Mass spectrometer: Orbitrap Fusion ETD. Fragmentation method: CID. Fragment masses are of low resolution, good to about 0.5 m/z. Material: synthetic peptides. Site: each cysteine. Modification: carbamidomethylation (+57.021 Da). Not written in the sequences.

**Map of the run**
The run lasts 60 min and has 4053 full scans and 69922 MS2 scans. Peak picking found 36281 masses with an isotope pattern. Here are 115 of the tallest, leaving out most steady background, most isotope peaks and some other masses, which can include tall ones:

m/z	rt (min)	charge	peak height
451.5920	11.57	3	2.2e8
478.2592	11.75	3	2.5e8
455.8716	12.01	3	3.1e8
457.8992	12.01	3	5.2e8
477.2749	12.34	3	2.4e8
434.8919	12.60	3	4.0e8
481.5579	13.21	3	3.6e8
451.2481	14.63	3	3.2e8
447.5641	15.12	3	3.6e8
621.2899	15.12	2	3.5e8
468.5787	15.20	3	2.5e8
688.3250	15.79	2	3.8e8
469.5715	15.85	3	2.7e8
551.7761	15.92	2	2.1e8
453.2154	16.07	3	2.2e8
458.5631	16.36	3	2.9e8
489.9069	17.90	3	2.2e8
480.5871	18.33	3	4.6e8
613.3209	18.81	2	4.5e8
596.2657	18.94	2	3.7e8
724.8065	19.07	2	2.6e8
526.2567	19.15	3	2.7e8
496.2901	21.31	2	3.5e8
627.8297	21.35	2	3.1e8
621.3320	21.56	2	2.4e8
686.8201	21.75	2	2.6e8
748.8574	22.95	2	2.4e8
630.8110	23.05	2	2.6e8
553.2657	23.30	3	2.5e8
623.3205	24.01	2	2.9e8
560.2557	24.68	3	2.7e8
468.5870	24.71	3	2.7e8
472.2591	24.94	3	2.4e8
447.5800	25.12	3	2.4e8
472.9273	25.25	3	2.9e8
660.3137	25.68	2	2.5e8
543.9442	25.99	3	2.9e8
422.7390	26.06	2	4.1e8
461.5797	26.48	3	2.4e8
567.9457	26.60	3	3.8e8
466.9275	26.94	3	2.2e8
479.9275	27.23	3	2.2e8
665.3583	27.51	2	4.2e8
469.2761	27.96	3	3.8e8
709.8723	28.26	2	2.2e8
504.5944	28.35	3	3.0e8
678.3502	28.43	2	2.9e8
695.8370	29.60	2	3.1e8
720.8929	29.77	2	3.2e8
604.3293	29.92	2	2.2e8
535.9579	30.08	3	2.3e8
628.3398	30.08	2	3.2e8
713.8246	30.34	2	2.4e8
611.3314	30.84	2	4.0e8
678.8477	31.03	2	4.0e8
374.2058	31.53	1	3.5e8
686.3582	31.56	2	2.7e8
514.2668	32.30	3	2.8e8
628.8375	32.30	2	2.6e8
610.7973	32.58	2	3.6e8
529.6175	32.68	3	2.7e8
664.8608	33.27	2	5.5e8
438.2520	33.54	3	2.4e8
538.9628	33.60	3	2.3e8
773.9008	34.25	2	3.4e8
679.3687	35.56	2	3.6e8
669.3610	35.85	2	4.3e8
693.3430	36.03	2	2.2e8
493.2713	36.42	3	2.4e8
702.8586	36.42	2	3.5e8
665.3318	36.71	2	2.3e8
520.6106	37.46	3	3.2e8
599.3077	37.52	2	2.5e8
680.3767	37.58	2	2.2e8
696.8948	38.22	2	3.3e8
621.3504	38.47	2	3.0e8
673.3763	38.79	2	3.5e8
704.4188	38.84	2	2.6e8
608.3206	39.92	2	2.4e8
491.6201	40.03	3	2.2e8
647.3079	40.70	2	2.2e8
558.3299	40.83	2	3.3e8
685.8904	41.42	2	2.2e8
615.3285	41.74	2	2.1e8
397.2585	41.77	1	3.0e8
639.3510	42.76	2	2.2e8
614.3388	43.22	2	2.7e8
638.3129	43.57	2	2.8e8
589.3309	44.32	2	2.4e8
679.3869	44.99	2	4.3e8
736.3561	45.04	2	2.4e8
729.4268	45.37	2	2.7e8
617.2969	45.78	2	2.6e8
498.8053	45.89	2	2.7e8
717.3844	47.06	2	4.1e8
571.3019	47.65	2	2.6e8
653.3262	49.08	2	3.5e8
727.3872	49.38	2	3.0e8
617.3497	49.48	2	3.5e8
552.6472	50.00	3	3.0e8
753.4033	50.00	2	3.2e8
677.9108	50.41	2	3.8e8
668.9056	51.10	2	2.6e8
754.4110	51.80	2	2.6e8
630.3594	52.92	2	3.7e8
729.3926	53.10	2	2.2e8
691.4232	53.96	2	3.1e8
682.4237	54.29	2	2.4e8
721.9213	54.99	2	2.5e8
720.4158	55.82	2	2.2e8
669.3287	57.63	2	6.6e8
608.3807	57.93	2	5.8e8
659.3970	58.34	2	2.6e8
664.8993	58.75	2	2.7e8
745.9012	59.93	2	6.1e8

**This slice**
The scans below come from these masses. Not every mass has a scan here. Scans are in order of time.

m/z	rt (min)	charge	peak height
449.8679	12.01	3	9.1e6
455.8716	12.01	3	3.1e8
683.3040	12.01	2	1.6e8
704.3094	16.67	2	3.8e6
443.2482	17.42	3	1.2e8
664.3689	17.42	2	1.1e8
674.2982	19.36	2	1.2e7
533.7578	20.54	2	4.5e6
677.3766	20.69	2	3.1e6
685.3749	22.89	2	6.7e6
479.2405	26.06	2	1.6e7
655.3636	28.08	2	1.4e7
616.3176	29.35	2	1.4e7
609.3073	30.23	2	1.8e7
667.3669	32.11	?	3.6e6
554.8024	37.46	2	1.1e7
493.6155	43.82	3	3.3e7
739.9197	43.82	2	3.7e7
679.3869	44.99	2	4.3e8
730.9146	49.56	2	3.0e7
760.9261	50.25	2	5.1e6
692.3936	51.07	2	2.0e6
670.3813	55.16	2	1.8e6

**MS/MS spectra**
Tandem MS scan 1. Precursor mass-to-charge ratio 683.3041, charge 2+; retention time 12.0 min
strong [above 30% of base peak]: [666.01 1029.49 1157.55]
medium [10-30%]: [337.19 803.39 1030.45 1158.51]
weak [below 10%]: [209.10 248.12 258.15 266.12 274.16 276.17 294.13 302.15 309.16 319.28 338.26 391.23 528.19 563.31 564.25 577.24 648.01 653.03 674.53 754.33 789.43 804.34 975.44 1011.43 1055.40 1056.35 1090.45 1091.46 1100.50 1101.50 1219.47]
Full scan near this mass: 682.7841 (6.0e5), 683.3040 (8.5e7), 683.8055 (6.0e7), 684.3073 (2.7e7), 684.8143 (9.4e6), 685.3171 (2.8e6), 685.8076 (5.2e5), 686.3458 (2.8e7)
Explained peaks: y9 1029.49, y11 1157.55, y9 isotope 1030.45, b4 337.19, y11 isotope 1158.51, y7 803.39, b3 266.12, y12++ 648.01, b11 1090.45, b2 209.10, b6 563.31, prec-H2O++ 674.53, y10 1100.50, y5 577.24, y7 isotope 804.34, y2 276.17, b11 isotope 1091.46, b3-H2O 248.12, b8 789.43, a4 309.16, b12 1219.47, y10 isotope 1101.50, b10 975.44, y3 391.23, y9-H2O 1011.43, b6 isotope 564.25
Peptide matches:
1) AHGAPEPEGEDEK [99%]

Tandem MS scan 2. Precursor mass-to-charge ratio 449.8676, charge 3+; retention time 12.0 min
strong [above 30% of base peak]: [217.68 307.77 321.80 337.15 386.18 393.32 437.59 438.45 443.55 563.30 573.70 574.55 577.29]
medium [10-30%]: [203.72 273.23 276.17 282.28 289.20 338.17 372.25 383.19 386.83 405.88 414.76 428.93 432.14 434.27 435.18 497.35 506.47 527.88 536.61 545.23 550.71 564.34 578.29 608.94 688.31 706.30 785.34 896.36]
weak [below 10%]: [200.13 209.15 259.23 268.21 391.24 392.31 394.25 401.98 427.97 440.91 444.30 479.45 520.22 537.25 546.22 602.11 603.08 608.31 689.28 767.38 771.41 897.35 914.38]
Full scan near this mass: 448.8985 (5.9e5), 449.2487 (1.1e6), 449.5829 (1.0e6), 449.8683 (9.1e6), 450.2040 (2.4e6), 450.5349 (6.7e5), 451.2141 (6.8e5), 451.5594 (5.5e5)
Against scan 1, this peptide measures about 18.01 Da lighter. Shared peaks include scan 1's b2, b4, b6, y2, y3 and y5. Moved by the same mass: that scan's b8 to 771.41, y7 to 785.34.
Explained peaks: y5 577.29, y7++ 393.32, b8++ 386.18, b7-H2O++ 321.80, b4 337.15, b6 563.30, b5++ 217.68, y6 688.31, b6-H2O 545.23, y5 isotope 578.29, b6++ 282.28, b9-H2O++ 405.88, b6-H2O++ 273.23, y2 276.17, b5 434.27, b9++ 414.76, b6 isotope 564.34, b11-H2O++ 527.88, y9-H2O++ 497.35, y9++ 506.47, y5++ 289.20, y7 785.34, y8 914.38, y6 isotope 689.28, y3 391.24, y4 520.22, b8 771.41, y7-H2O 767.38, b6-H2O isotope 546.22, b2 209.15, b10++ 479.45, y2-NH3 259.23
Peptide matches:
1) AHGAPEPE[-18.0106]GEDEK [70%]
2) AHGAPE[-18.0106]PEGEDEK [5%]
3) something else [25%]

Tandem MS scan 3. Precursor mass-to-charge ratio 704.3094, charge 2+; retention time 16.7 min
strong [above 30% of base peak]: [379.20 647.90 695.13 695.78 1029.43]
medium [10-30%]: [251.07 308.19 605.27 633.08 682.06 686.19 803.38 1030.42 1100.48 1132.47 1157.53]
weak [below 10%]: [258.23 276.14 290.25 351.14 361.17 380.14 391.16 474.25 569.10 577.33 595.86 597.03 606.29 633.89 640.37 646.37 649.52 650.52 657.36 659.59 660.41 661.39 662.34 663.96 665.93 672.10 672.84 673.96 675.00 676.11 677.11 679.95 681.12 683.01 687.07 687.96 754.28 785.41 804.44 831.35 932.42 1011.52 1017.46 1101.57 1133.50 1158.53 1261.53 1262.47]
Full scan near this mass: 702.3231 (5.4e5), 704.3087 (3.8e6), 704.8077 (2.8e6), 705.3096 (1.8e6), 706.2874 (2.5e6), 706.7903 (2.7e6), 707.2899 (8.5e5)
Against scan 1, the neutral mass is about 42.01 Da heavier. Recurring here: that scan's y2, y3, y5, y7, y9, y10, y11 and y12++. Shifted by that mass: that scan's b2 to 251.07, b3 to 308.19, b4 to 379.20, b6 to 605.27, b8 to 831.35.
Explained peaks: y9 1029.43, prec-H2O++ 695.78, b4 379.20, y12++ 647.90, b3 308.19, y11 1157.53, y7 803.38, y9 isotope 1030.42, b11 1132.47, b6 605.27, b2 251.07, y10 1100.48, y5 577.33, y11 isotope 1158.53, b11 isotope 1133.50, b8 831.35, y2 276.14, y7 isotope 804.44, b12 1261.53, b10 1017.46, b4 isotope 380.14, a4 351.14, y2-H2O 258.23, y10 isotope 1101.57, b4-H2O 361.17, y9-H2O 1011.52, y7-H2O 785.41, b6 isotope 606.29, b3-H2O 290.25, y3 391.16, y8 932.42, b12 isotope 1262.47
Peptide matches:
1) [+42.0106]-AHGAPEPEGEDEK [85%]
2) something else [15%]

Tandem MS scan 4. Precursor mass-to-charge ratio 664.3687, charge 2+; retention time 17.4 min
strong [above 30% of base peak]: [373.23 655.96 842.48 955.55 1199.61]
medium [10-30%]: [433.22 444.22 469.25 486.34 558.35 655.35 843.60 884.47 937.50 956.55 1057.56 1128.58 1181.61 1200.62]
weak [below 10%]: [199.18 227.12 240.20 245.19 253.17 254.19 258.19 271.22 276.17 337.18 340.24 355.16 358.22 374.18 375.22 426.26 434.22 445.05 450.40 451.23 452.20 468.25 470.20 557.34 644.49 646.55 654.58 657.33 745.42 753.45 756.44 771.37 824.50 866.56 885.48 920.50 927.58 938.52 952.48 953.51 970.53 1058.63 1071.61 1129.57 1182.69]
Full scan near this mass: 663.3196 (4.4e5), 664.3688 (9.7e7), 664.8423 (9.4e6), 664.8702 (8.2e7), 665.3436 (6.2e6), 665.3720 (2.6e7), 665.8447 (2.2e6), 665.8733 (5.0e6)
Explained peaks: y8 842.48, b10 955.55, y3 373.23, y12 1199.61, y11 1128.58, y8 isotope 843.60, prec-H2O++ 655.35, b10 isotope 956.55, y10 1057.56, y4 444.22, b9 884.47, b12 1181.61, b5 486.34, b5-NH3 469.25, y12 isotope 1200.62, b10-H2O 937.50, y11 isotope 1129.57, y9 970.53, b5-H2O 468.25, y9-NH3 953.51, y3 isotope 374.18, y3-H2O 355.16, b9 isotope 885.48, y10 isotope 1058.63, b8 771.37, b4-H2O 340.24, b4 358.22, y6 644.49, y4-H2O 426.26, y5 557.34, y2-H2O 258.19, y8-H2O 824.50, b8-H2O 753.45, y2 276.17, b3-H2O 253.17, b5-NH3 isotope 470.20, b9-H2O 866.56, b3 271.22, y7 745.42, y9-H2O 952.48, a10 927.58, y4 isotope 445.05
Peptide matches:
1) KAASQPTSLAPEK [99%]

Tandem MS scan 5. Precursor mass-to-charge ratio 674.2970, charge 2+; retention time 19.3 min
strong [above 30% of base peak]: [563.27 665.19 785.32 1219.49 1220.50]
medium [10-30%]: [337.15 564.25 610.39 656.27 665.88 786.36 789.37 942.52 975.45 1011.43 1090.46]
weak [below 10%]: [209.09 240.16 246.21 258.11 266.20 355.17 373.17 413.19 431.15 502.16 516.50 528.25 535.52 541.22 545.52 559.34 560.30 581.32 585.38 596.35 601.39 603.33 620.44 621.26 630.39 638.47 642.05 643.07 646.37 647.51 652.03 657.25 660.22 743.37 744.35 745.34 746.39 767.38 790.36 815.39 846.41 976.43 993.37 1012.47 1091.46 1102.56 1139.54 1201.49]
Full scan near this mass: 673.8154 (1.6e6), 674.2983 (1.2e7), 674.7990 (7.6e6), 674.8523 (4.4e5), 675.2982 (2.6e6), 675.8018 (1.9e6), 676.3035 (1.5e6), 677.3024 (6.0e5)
Explained peaks: none made
Peptide matches: unassigned

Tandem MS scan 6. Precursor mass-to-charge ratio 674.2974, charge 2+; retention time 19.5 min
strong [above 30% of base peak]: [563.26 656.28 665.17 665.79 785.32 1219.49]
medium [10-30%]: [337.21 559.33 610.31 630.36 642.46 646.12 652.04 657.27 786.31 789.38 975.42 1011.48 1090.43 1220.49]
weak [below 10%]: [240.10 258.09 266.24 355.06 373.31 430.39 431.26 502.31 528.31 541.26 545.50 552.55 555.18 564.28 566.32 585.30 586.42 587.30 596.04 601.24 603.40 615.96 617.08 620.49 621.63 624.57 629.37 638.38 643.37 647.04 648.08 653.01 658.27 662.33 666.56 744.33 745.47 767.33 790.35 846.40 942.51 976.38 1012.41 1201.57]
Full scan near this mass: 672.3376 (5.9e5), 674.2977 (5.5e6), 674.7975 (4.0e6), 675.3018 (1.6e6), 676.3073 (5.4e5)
Explained peaks: none made
Peptide matches: no confident match

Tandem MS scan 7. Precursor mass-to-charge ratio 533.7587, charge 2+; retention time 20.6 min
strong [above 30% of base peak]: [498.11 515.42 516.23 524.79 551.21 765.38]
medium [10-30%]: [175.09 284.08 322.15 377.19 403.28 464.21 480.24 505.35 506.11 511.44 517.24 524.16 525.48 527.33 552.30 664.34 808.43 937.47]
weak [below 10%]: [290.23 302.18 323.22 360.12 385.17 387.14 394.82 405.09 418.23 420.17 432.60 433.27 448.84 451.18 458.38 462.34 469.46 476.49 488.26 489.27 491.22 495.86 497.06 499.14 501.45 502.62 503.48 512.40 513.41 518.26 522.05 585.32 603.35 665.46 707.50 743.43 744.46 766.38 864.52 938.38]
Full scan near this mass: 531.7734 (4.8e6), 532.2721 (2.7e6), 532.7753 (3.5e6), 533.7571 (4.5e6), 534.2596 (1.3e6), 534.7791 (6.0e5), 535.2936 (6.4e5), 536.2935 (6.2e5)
Explained peaks: prec-H2O++ 524.79, b5 516.23, y5 551.21, y7 765.38, y6 664.34, y4 464.21, b5 isotope 517.24, b4 403.28, y1 or a2 175.09, y3 377.19, b3-H2O 284.08, y5 isotope 552.30, y7 isotope 766.38, b6 603.35, y2 290.23, a5 488.26, b3 302.18, y6 isotope 665.46, b6-H2O 585.32, y8 864.52, y3-NH3 360.12, b4-H2O 385.17
Peptide matches:
1) DSVTLSSSDR [99%]

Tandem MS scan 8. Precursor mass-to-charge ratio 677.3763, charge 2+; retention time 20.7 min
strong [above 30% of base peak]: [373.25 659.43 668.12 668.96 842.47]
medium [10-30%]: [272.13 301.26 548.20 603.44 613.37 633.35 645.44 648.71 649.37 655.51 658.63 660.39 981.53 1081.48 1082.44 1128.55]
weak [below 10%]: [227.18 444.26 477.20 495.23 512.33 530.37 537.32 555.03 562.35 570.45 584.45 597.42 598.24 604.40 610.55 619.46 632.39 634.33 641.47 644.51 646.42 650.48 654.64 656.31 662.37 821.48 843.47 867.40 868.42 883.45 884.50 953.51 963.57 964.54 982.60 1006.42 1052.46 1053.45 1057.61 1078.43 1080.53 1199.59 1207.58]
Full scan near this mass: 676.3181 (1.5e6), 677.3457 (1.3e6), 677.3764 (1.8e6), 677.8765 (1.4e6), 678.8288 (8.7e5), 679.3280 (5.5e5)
Against scan 4, the neutral mass is about 26.02 Da heavier. The peaks in common include that scan's y3, y4, y6, y8, y10, y11 and y12. Shifted by that mass: that scan's b5 to 512.33, b10 to 981.53, b12 to 1207.58.
Explained peaks: prec-H2O++ 668.12, y8 842.47, y3 373.25, b10 981.53, y11 1128.55, y6 644.51, y12 1199.59, y8 isotope 843.47, b10-H2O 963.57, y4 444.26, b5 512.33, b10 isotope 982.60, b12 1207.58, b5-NH3 495.23, y10 1057.61
Peptide matches:
1) [+26.0157]-KAASQPTSLAPEK [75%]
2) something else [25%]

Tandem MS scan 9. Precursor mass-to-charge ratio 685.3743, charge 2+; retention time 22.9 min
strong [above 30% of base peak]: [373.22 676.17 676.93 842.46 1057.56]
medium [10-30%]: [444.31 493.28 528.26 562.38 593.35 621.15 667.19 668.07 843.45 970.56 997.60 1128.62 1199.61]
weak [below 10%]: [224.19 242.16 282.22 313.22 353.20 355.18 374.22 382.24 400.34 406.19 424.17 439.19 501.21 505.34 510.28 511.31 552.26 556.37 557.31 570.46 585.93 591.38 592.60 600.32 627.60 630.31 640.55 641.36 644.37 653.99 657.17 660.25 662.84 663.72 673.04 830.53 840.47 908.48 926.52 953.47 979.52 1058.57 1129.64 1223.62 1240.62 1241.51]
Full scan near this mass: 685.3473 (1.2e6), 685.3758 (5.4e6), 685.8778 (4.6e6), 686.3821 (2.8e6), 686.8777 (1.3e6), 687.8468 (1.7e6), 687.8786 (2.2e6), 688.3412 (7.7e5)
Compared with scan 4, the neutral mass is about 42.01 Da heavier. Shared peaks include scan 4's y4, y5, y6, y8, y9, y10, y11 and y12. Moved by the same mass: that scan's b3 to 313.22, b4 to 400.34, b5 to 528.26, b9 to 926.52, b10 to 997.60.
Explained peaks: y8 842.46, y3 373.22, prec-H2O++ 676.17, y10 1057.56, b10 997.60, y12 1199.61, y8 isotope 843.45, y11 1128.62, y4 444.31, b5 528.26, y9 970.56, b10-H2O 979.52, b3 313.22, y9-NH3 953.47, b9 926.52, b5-H2O 510.28, b12 1223.62, y10 isotope 1058.57, y5 557.31, b9-H2O 908.48, b2 242.16, y11 isotope 1129.64, b2-H2O 224.19, b4-H2O 382.24, y12++ 600.32, y6 644.37, b4 400.34, y3-H2O 355.18, y3 isotope 374.22
Peptide matches:
1) [+42.0106]-KAASQPTSLAPEK [90%]

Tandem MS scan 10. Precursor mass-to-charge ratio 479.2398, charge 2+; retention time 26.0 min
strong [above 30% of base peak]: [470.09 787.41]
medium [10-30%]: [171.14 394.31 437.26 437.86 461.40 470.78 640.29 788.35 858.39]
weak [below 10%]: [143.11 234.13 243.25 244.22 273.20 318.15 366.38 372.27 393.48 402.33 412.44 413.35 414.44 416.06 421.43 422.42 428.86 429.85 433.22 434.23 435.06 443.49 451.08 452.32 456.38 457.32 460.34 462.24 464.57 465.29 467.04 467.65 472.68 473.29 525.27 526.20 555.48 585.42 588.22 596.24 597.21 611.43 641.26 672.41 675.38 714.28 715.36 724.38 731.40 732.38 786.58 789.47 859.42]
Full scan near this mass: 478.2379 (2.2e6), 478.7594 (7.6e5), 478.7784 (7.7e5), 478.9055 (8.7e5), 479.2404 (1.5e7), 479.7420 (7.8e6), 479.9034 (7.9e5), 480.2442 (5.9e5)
Explained peaks: y6 787.41, prec-H2O++ 470.09, y6 isotope 788.35, y6++ 394.31, b2 171.14, y5 640.29, y7 858.39, y4 525.27, a2 143.11, b4 433.22, y7 isotope 859.42, y5 isotope 641.26, b3 318.15, y2 234.13, b5 596.24, b6 724.38, y4 isotope 526.20
Peptide matches:
1) VAFDYQSK [99%]

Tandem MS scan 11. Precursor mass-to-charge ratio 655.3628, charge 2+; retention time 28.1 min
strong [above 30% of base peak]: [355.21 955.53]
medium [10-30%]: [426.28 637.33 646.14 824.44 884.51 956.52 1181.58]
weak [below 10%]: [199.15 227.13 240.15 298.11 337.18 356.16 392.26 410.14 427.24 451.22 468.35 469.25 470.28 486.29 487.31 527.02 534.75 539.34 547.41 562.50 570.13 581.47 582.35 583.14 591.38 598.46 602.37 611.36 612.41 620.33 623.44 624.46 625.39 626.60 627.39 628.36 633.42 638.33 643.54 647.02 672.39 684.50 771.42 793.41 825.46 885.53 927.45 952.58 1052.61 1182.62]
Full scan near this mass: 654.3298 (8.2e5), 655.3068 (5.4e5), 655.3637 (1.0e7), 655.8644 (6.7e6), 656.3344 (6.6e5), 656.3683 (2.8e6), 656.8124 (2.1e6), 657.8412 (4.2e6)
Relative to scan 4, the neutral mass is about 18.01 Da lighter. The peaks in common include scan 4's b5, b8, b9 and b10. Moved by the same mass: that scan's y3 to 355.21, y4 to 426.28, y8 to 824.44, y12 to 1181.58.
Explained peaks: b10 955.53, y3 355.21, b10 isotope 956.52, y12 1181.58, prec-H2O++ 646.14, b9 884.51, y8 824.44, y4 426.28, b5 486.29, y12 isotope 1182.62, y12++ 591.38, y3 isotope 356.16, y8 isotope 825.46, b11++ 527.02, b9 isotope 885.53, b5-NH3 469.25, b8 771.42, b7 684.50, y2-H2O 240.15, y4 isotope 427.24, b5 isotope 487.31, b11 1052.61, b5-NH3 isotope 470.28
Peptide matches:
1) KAASQPTSLAPE[-18.0106]K [90%]

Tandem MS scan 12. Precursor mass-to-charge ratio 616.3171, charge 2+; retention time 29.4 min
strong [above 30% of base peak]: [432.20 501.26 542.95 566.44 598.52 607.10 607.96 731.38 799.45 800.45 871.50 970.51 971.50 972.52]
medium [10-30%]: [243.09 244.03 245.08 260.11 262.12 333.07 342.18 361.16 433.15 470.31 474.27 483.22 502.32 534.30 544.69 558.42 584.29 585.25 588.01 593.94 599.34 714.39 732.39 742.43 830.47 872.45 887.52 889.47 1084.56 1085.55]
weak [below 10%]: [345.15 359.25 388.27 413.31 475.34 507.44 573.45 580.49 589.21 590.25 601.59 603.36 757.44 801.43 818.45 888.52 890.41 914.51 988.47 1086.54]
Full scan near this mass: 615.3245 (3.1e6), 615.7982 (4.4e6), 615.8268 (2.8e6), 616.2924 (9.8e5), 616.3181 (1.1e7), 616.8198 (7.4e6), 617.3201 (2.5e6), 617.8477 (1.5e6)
Explained peaks: y9-NH3 971.50, b10 970.51, prec-H2O++ 607.10, b11++ 542.95, y9-NH3 isotope 972.52, y6 731.38, b6 501.26, b9 871.50, y2 262.12, b11 1084.56, y8 887.52, b9 isotope 872.45, b6 isotope 502.32, b6-H2O 483.22, y3 361.16, y6 isotope 732.39, y6-NH3 or a8 714.39, y7 830.47, b8 742.43, y2-NH3 245.08, b4 345.15, y9 988.47, y5 603.36, y8 isotope 888.52
Peptide matches:
1) AGDTGVKLEVNE [99%]

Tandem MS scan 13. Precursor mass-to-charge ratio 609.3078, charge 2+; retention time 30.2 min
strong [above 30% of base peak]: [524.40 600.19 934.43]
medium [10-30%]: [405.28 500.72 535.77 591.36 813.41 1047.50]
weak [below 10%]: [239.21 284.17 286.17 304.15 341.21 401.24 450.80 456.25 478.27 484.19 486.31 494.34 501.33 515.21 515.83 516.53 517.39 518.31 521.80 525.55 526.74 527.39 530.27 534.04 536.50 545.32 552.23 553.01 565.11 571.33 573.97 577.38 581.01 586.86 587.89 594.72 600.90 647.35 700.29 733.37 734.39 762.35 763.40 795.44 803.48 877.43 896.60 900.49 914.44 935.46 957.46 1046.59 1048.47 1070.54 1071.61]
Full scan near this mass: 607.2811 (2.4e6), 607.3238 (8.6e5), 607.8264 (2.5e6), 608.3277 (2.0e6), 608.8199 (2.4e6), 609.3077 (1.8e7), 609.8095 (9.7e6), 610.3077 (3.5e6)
Explained peaks: y9++ 524.40, y8 934.43, prec-H2O++ 600.19, b10++ 535.77, y9 1047.50, y3 405.28, b8 813.41, y7 877.43, y2 304.15, y4-NH3 501.33, y6 762.35, y4 518.31, b10-H2O++ 526.74, b10 1070.54, y8 isotope 935.46, y9 isotope 1048.47, b9 914.44, b3 284.17, b5 456.25, y5 647.35, b7 700.29, b6 571.33, b10 isotope 1071.61, b4 341.21, y6 isotope 763.40, y2-H2O 286.17, b8-H2O 795.44
Peptide matches:
1) AVLGDDEITRE [99%]

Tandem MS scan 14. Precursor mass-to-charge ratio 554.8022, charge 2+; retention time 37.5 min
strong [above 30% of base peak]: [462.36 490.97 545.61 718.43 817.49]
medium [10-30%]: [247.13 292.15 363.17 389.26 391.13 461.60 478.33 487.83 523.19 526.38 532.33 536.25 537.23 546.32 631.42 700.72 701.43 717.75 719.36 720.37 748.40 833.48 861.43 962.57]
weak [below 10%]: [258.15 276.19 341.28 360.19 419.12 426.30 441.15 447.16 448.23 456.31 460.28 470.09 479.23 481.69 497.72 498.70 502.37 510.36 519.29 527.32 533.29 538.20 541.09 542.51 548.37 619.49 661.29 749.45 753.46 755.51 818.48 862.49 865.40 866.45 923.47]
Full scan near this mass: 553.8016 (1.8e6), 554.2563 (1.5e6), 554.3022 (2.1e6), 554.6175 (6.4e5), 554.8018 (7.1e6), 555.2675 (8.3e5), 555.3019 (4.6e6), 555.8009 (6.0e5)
Explained peaks: y6 718.43, prec-H2O++ 545.61, y7 817.49, y8++ 490.97, b3 391.13, b2 292.15, a3 363.17, y6 isotope 719.36, y5 631.42, b7 833.48, b8 or y8-H2O 962.57, y3 389.26, y6-NH3 701.43, b4 478.33, y7 isotope 818.48, y4 502.37, y2 276.19, y2-H2O 258.15, b4-H2O 460.28
Peptide matches:
1) QYVSEILEK [99%]

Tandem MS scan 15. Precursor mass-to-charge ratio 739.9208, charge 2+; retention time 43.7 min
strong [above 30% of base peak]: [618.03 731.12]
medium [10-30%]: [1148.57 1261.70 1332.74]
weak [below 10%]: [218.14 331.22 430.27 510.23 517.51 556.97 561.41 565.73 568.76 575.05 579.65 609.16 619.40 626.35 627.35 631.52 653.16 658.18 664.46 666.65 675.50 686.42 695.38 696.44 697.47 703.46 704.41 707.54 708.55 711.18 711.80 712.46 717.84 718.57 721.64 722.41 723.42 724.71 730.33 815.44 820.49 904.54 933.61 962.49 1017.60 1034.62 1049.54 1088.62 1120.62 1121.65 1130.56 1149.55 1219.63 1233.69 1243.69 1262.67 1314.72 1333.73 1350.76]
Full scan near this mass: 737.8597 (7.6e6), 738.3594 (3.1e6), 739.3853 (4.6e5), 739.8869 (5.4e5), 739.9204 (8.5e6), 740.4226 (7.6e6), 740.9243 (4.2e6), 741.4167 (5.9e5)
Explained peaks: y11++ 618.03, prec-H2O++ 731.12, b12 1332.74, b11 1261.70, b10 1148.57, y12++ 675.50, b12 isotope 1333.73, b11 isotope 1262.67, b10 isotope 1149.55, y3 331.22, y9-NH3 1017.60, y10 1121.65, y6 664.46, b10-H2O 1130.56, b9 1049.54, y10++ 561.41, b7 815.44, y7 820.49, y9 1034.62, y8 933.61, b11-H2O 1243.69, b12-H2O 1314.72, b8 962.49, a10 1120.62, y4 430.27, y2 218.14, a11 1233.69
Peptide matches:
1) EDLSTLRFSVLAK [99%]

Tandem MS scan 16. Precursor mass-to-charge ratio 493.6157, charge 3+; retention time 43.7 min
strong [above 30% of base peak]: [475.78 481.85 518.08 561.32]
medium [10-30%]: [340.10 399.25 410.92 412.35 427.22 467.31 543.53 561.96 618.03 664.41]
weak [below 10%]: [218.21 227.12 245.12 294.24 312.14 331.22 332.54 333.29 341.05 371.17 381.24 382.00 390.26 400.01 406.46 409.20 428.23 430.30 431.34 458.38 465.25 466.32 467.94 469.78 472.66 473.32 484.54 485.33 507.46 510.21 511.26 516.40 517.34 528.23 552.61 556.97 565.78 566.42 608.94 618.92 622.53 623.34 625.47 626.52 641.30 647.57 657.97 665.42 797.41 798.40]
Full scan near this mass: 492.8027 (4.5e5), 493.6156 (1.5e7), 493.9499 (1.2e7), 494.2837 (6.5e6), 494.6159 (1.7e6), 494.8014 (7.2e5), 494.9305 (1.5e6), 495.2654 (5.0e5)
Same neutral mass as scan 15, in a different charge state and at about the same time. Shared peaks include scan 15's y3, y4, y6, y10++ and y11++.
Explained peaks: y9++ 518.08, y10++ 561.32, b8++ 481.85, y8++ 467.31, b7-H2O++ 399.25, y6 664.41, y7++ 410.92, b4-H2O 427.22, b3-H2O 340.10, y4-H2O or y11+++ 412.35, y11++ 618.03, y3 331.22, y4 430.30, b7-H2O 797.41, y6 isotope 665.42, b4-H2O isotope 428.23, b5-H2O 528.23, y4 isotope 431.34, b7-H2O isotope 798.40
Peptide matches:
1) EDLSTLRFSVLAK [99%]

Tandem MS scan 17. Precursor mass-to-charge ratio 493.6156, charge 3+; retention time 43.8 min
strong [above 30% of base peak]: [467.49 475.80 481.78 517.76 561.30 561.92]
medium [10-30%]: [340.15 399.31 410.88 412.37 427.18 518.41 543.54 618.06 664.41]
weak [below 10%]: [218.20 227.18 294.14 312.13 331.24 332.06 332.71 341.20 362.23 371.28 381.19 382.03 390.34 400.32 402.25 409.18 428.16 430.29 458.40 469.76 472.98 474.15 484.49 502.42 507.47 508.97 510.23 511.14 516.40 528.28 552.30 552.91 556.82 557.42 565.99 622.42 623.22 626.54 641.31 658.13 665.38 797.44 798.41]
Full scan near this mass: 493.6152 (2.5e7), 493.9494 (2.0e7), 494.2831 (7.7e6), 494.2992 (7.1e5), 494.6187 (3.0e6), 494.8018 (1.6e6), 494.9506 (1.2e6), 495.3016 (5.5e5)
The same precursor as scan 16 and at about the same time. Shared peaks include that scan's y3, y4, y6, y7++, y8++, y9++, y10++ and y11++.
Explained peaks: y10++ 561.30, b8++ 481.78, y9++ 517.76, y8++ 467.49, b7-H2O++ 399.31, y7++ 410.88, y6 664.41, b3-H2O 340.15, b4-H2O 427.18, y11++ 618.06, y4-H2O or y11+++ 412.37, y8+++ 312.13, y3 331.24, y4 430.29, y6 isotope 665.38, b7-H2O 797.44, b4-H2O isotope 428.16, y6++ 332.71, b7-H2O isotope 798.41
Peptide matches:
1) EDLSTLRFSVLAK [99%]

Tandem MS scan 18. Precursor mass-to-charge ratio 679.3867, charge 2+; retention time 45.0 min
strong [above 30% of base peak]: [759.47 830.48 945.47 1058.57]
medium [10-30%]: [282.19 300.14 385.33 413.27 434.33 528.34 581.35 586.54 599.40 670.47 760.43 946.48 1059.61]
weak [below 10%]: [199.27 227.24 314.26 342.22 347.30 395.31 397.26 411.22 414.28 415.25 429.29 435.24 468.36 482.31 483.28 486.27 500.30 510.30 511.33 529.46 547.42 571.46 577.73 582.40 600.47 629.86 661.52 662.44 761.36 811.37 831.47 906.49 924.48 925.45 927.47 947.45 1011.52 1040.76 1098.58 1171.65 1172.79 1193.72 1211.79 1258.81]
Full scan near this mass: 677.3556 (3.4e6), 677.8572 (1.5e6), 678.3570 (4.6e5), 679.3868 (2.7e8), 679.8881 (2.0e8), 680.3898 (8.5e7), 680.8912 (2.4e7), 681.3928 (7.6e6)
Explained peaks: y9 945.47, y7 759.47, y10 1058.57, y8 830.48, y11++ 586.54, b3-H2O 282.19, y9 isotope 946.48, b6 599.40, a4 385.33, b6-H2O 581.35, y10 isotope 1059.61, b4 413.27, b5 528.34, y7 isotope 760.43, y4 434.33, b3 300.14, prec-H2O++ 670.47, y8 isotope 831.47, b5-H2O 510.30, y11 1171.65, b9 924.48, a5 500.30, b6-H2O isotope 582.40, y3 347.30, y5 547.42, y12++ 629.86, b5 isotope 529.46, y6 662.44, a6 571.46, b10 1011.52, b4 isotope 414.28, b8 811.37, b6 isotope 600.47, y11 isotope 1172.79, y4 isotope 435.24, b5-H2O isotope 511.33, b9 isotope 925.45, b11 1098.58
Peptide matches:
1) VSIIDAPDISSLK [99%]

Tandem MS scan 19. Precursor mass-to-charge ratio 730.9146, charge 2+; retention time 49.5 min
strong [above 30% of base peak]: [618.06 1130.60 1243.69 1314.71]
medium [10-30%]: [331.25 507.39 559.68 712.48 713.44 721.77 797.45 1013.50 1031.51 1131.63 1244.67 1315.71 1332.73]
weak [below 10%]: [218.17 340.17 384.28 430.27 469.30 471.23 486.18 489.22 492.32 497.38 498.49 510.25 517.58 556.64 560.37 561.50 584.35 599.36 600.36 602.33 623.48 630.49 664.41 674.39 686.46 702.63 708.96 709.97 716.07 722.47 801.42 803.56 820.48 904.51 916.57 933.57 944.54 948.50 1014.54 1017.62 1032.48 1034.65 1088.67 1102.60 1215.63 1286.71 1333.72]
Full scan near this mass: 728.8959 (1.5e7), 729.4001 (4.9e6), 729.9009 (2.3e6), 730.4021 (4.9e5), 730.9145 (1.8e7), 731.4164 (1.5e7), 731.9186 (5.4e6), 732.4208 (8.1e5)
Explained peaks: none made
Peptide matches: none found

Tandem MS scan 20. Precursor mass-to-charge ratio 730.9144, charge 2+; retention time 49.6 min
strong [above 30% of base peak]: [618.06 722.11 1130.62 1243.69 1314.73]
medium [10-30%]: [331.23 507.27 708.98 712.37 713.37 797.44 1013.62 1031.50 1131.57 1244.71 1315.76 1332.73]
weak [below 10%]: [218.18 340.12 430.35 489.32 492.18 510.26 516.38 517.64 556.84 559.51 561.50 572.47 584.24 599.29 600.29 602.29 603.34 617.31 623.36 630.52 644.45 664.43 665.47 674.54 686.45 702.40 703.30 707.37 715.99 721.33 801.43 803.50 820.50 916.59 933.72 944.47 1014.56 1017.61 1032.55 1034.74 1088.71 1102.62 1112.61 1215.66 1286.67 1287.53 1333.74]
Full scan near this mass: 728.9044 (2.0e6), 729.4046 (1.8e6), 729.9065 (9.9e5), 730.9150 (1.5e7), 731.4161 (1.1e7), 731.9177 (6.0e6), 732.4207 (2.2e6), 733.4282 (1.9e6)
Compared with scan 17, the neutral mass is about 18.01 Da lighter. Shared peaks include scan 17's y3, y4, y6, y10++ and y11++.
Explained peaks: y11++ 618.06, b10 1130.62, b11 1243.69, b12 1314.73, prec-H2O++ 722.11, b12 isotope 1315.76, b10 isotope 1131.57, b11 isotope 1244.71, b9 1031.50, y3 331.23, b9-H2O 1013.62, b7 797.44, a10 1102.62, b8 944.47, y6 664.43, y7 820.50, y8 933.72, y9-NH3 1017.61, a11 1215.66, y2 218.18, b3 340.12, b5-H2O 510.26, y7-NH3 803.50, y4 430.35, y10++ 561.50, b6-H2O 623.36, b9 isotope 1032.55, y9 1034.74, y6 isotope 665.47, b10-H2O 1112.61
Peptide matches:
1) ED[-18.0106]LSTLRFSVLAK [60%]
2) E[-18.0106]DLSTLRFSVLAK [30%]

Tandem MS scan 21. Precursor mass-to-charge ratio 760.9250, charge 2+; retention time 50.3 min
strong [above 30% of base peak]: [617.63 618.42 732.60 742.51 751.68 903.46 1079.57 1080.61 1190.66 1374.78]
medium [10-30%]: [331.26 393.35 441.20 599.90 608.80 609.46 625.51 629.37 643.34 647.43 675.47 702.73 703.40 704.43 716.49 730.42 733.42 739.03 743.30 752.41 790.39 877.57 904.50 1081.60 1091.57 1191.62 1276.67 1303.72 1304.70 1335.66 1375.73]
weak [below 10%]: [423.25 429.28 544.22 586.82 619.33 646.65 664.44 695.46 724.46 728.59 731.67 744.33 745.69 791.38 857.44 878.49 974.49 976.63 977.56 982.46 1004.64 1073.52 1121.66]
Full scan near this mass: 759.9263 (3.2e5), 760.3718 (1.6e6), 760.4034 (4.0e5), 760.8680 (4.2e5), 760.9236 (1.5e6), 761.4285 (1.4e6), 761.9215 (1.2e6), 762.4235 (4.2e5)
Relative to scan 15, the neutral mass is about 42.01 Da heavier. Shared peaks include scan 15's y3, y6, y10 and y12++. Moved by the same mass: scan 15's b7 to 857.44, b8 to 1004.64, b9 to 1091.57, b10 to 1190.66, b11 to 1303.72.
Explained peaks: prec-H2O++ 751.68, b10 1190.66, b12 1374.78, b11 1303.72, y12++ 675.47, y6-NH3 647.43, b11 isotope 1304.70, b10 isotope 1191.62, b9 1091.57, b12 isotope 1375.73, y3 331.26, y10 1121.66, b7 857.44, b9-H2O 1073.52, y6 664.44, b8 1004.64
Peptide matches:
1) [+42.0106]-EDLSTLRFSVLAK [85%]
2) something else [15%]

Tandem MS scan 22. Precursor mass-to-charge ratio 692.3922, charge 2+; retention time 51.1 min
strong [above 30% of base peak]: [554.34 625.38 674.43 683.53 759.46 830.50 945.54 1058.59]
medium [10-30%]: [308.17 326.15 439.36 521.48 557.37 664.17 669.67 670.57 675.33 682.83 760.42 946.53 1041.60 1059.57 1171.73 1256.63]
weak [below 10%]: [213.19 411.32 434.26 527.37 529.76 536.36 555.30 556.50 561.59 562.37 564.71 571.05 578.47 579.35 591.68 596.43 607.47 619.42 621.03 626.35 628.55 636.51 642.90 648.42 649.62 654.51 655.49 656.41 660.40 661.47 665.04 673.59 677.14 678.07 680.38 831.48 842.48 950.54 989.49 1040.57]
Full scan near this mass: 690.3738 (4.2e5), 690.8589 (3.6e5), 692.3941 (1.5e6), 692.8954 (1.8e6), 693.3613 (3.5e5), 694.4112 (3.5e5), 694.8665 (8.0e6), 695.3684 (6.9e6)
Explained peaks: y9 945.54, y10 1058.59, prec-H2O++ 683.53, y7 759.46, y8 830.50, b6 625.38, b5 554.34, b3-H2O 308.17, b3 326.15, b4 439.36, y9 isotope 946.53, y11 1171.73, y10 isotope 1059.57, y10-NH3 1041.60, y7 isotope 760.42, a4 411.32, y12-H2O++ 621.03, b6 isotope 626.35, b5 isotope 555.30, y8 isotope 831.48, y4 434.26, b6-H2O 607.47, b9 950.54, y10-H2O 1040.57, b2 213.19, y10++ 529.76, b5-H2O 536.36
Peptide matches:
1) [+26.0157]-VSIIDAPDISSLK [45%]
2) something else [55%]

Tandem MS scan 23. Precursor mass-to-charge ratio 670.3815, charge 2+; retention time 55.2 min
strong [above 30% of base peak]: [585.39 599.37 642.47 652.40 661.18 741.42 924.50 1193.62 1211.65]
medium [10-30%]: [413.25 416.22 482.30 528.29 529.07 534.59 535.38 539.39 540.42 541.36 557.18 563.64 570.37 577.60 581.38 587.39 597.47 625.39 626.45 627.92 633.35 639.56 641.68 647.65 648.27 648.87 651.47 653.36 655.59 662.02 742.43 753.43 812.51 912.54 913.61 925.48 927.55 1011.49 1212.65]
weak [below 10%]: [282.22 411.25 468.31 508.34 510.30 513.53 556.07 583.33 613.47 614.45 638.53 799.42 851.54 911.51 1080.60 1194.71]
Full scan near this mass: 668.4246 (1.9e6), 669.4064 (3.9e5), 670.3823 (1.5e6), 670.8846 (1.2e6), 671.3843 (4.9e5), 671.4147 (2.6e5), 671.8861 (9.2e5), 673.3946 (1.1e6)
Compared with scan 18, this peptide measures about 18.01 Da lighter. Shared peaks include scan 18's b4, b5, b6, b9 and b10. Moved by the same mass: scan 18's b11 to 1080.60, y4 to 416.22, y7 to 741.42, y8 to 812.51, y9 to 927.55.
Explained peaks: prec-H2O++ 661.18, y7 741.42, b6 599.37, b9 924.50, b12 1193.62, y9 927.55, y8 812.51, b6-H2O 581.38, b5 528.29, y4 416.22, y7 isotope 742.43, b10 1011.49, b9 isotope 925.48, b4 413.25, b11 1080.60, b3-H2O 282.22, b5-H2O 510.30, b12 isotope 1194.71
Peptide matches:
1) VSIIDAPDISS[-18.0106]LK [70%]
2) VSIIDAPDIS[-18.0106]SLK [15%]
3) something else [15%]

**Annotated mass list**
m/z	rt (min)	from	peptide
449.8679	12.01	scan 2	AHGAPEPE[-18.0106]GEDEK (uncertain)
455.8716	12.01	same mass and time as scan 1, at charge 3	AHGAPEPEGEDEK
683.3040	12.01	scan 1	AHGAPEPEGEDEK
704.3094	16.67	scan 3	[+42.0106]-AHGAPEPEGEDEK
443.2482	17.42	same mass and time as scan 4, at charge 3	KAASQPTSLAPEK
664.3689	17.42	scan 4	KAASQPTSLAPEK
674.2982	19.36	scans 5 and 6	unknown
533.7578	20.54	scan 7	DSVTLSSSDR
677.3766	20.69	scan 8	[+26.0157]-KAASQPTSLAPEK (uncertain)
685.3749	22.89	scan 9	[+42.0106]-KAASQPTSLAPEK
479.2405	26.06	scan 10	VAFDYQSK
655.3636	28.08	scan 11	KAASQPTSLAPE[-18.0106]K
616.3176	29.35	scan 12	AGDTGVKLEVNE
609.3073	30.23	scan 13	AVLGDDEITRE
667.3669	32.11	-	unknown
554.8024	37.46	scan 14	QYVSEILEK
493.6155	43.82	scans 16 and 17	EDLSTLRFSVLAK
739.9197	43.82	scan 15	EDLSTLRFSVLAK
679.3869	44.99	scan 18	VSIIDAPDISSLK
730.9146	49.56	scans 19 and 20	ED[-18.0106]LSTLRFSVLAK (site uncertain)
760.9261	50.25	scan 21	[+42.0106]-EDLSTLRFSVLAK
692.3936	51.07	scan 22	[+26.0157]-VSIIDAPDISSLK (only a guess)
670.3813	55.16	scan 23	VSIIDAPDISS[-18.0106]LK (site uncertain)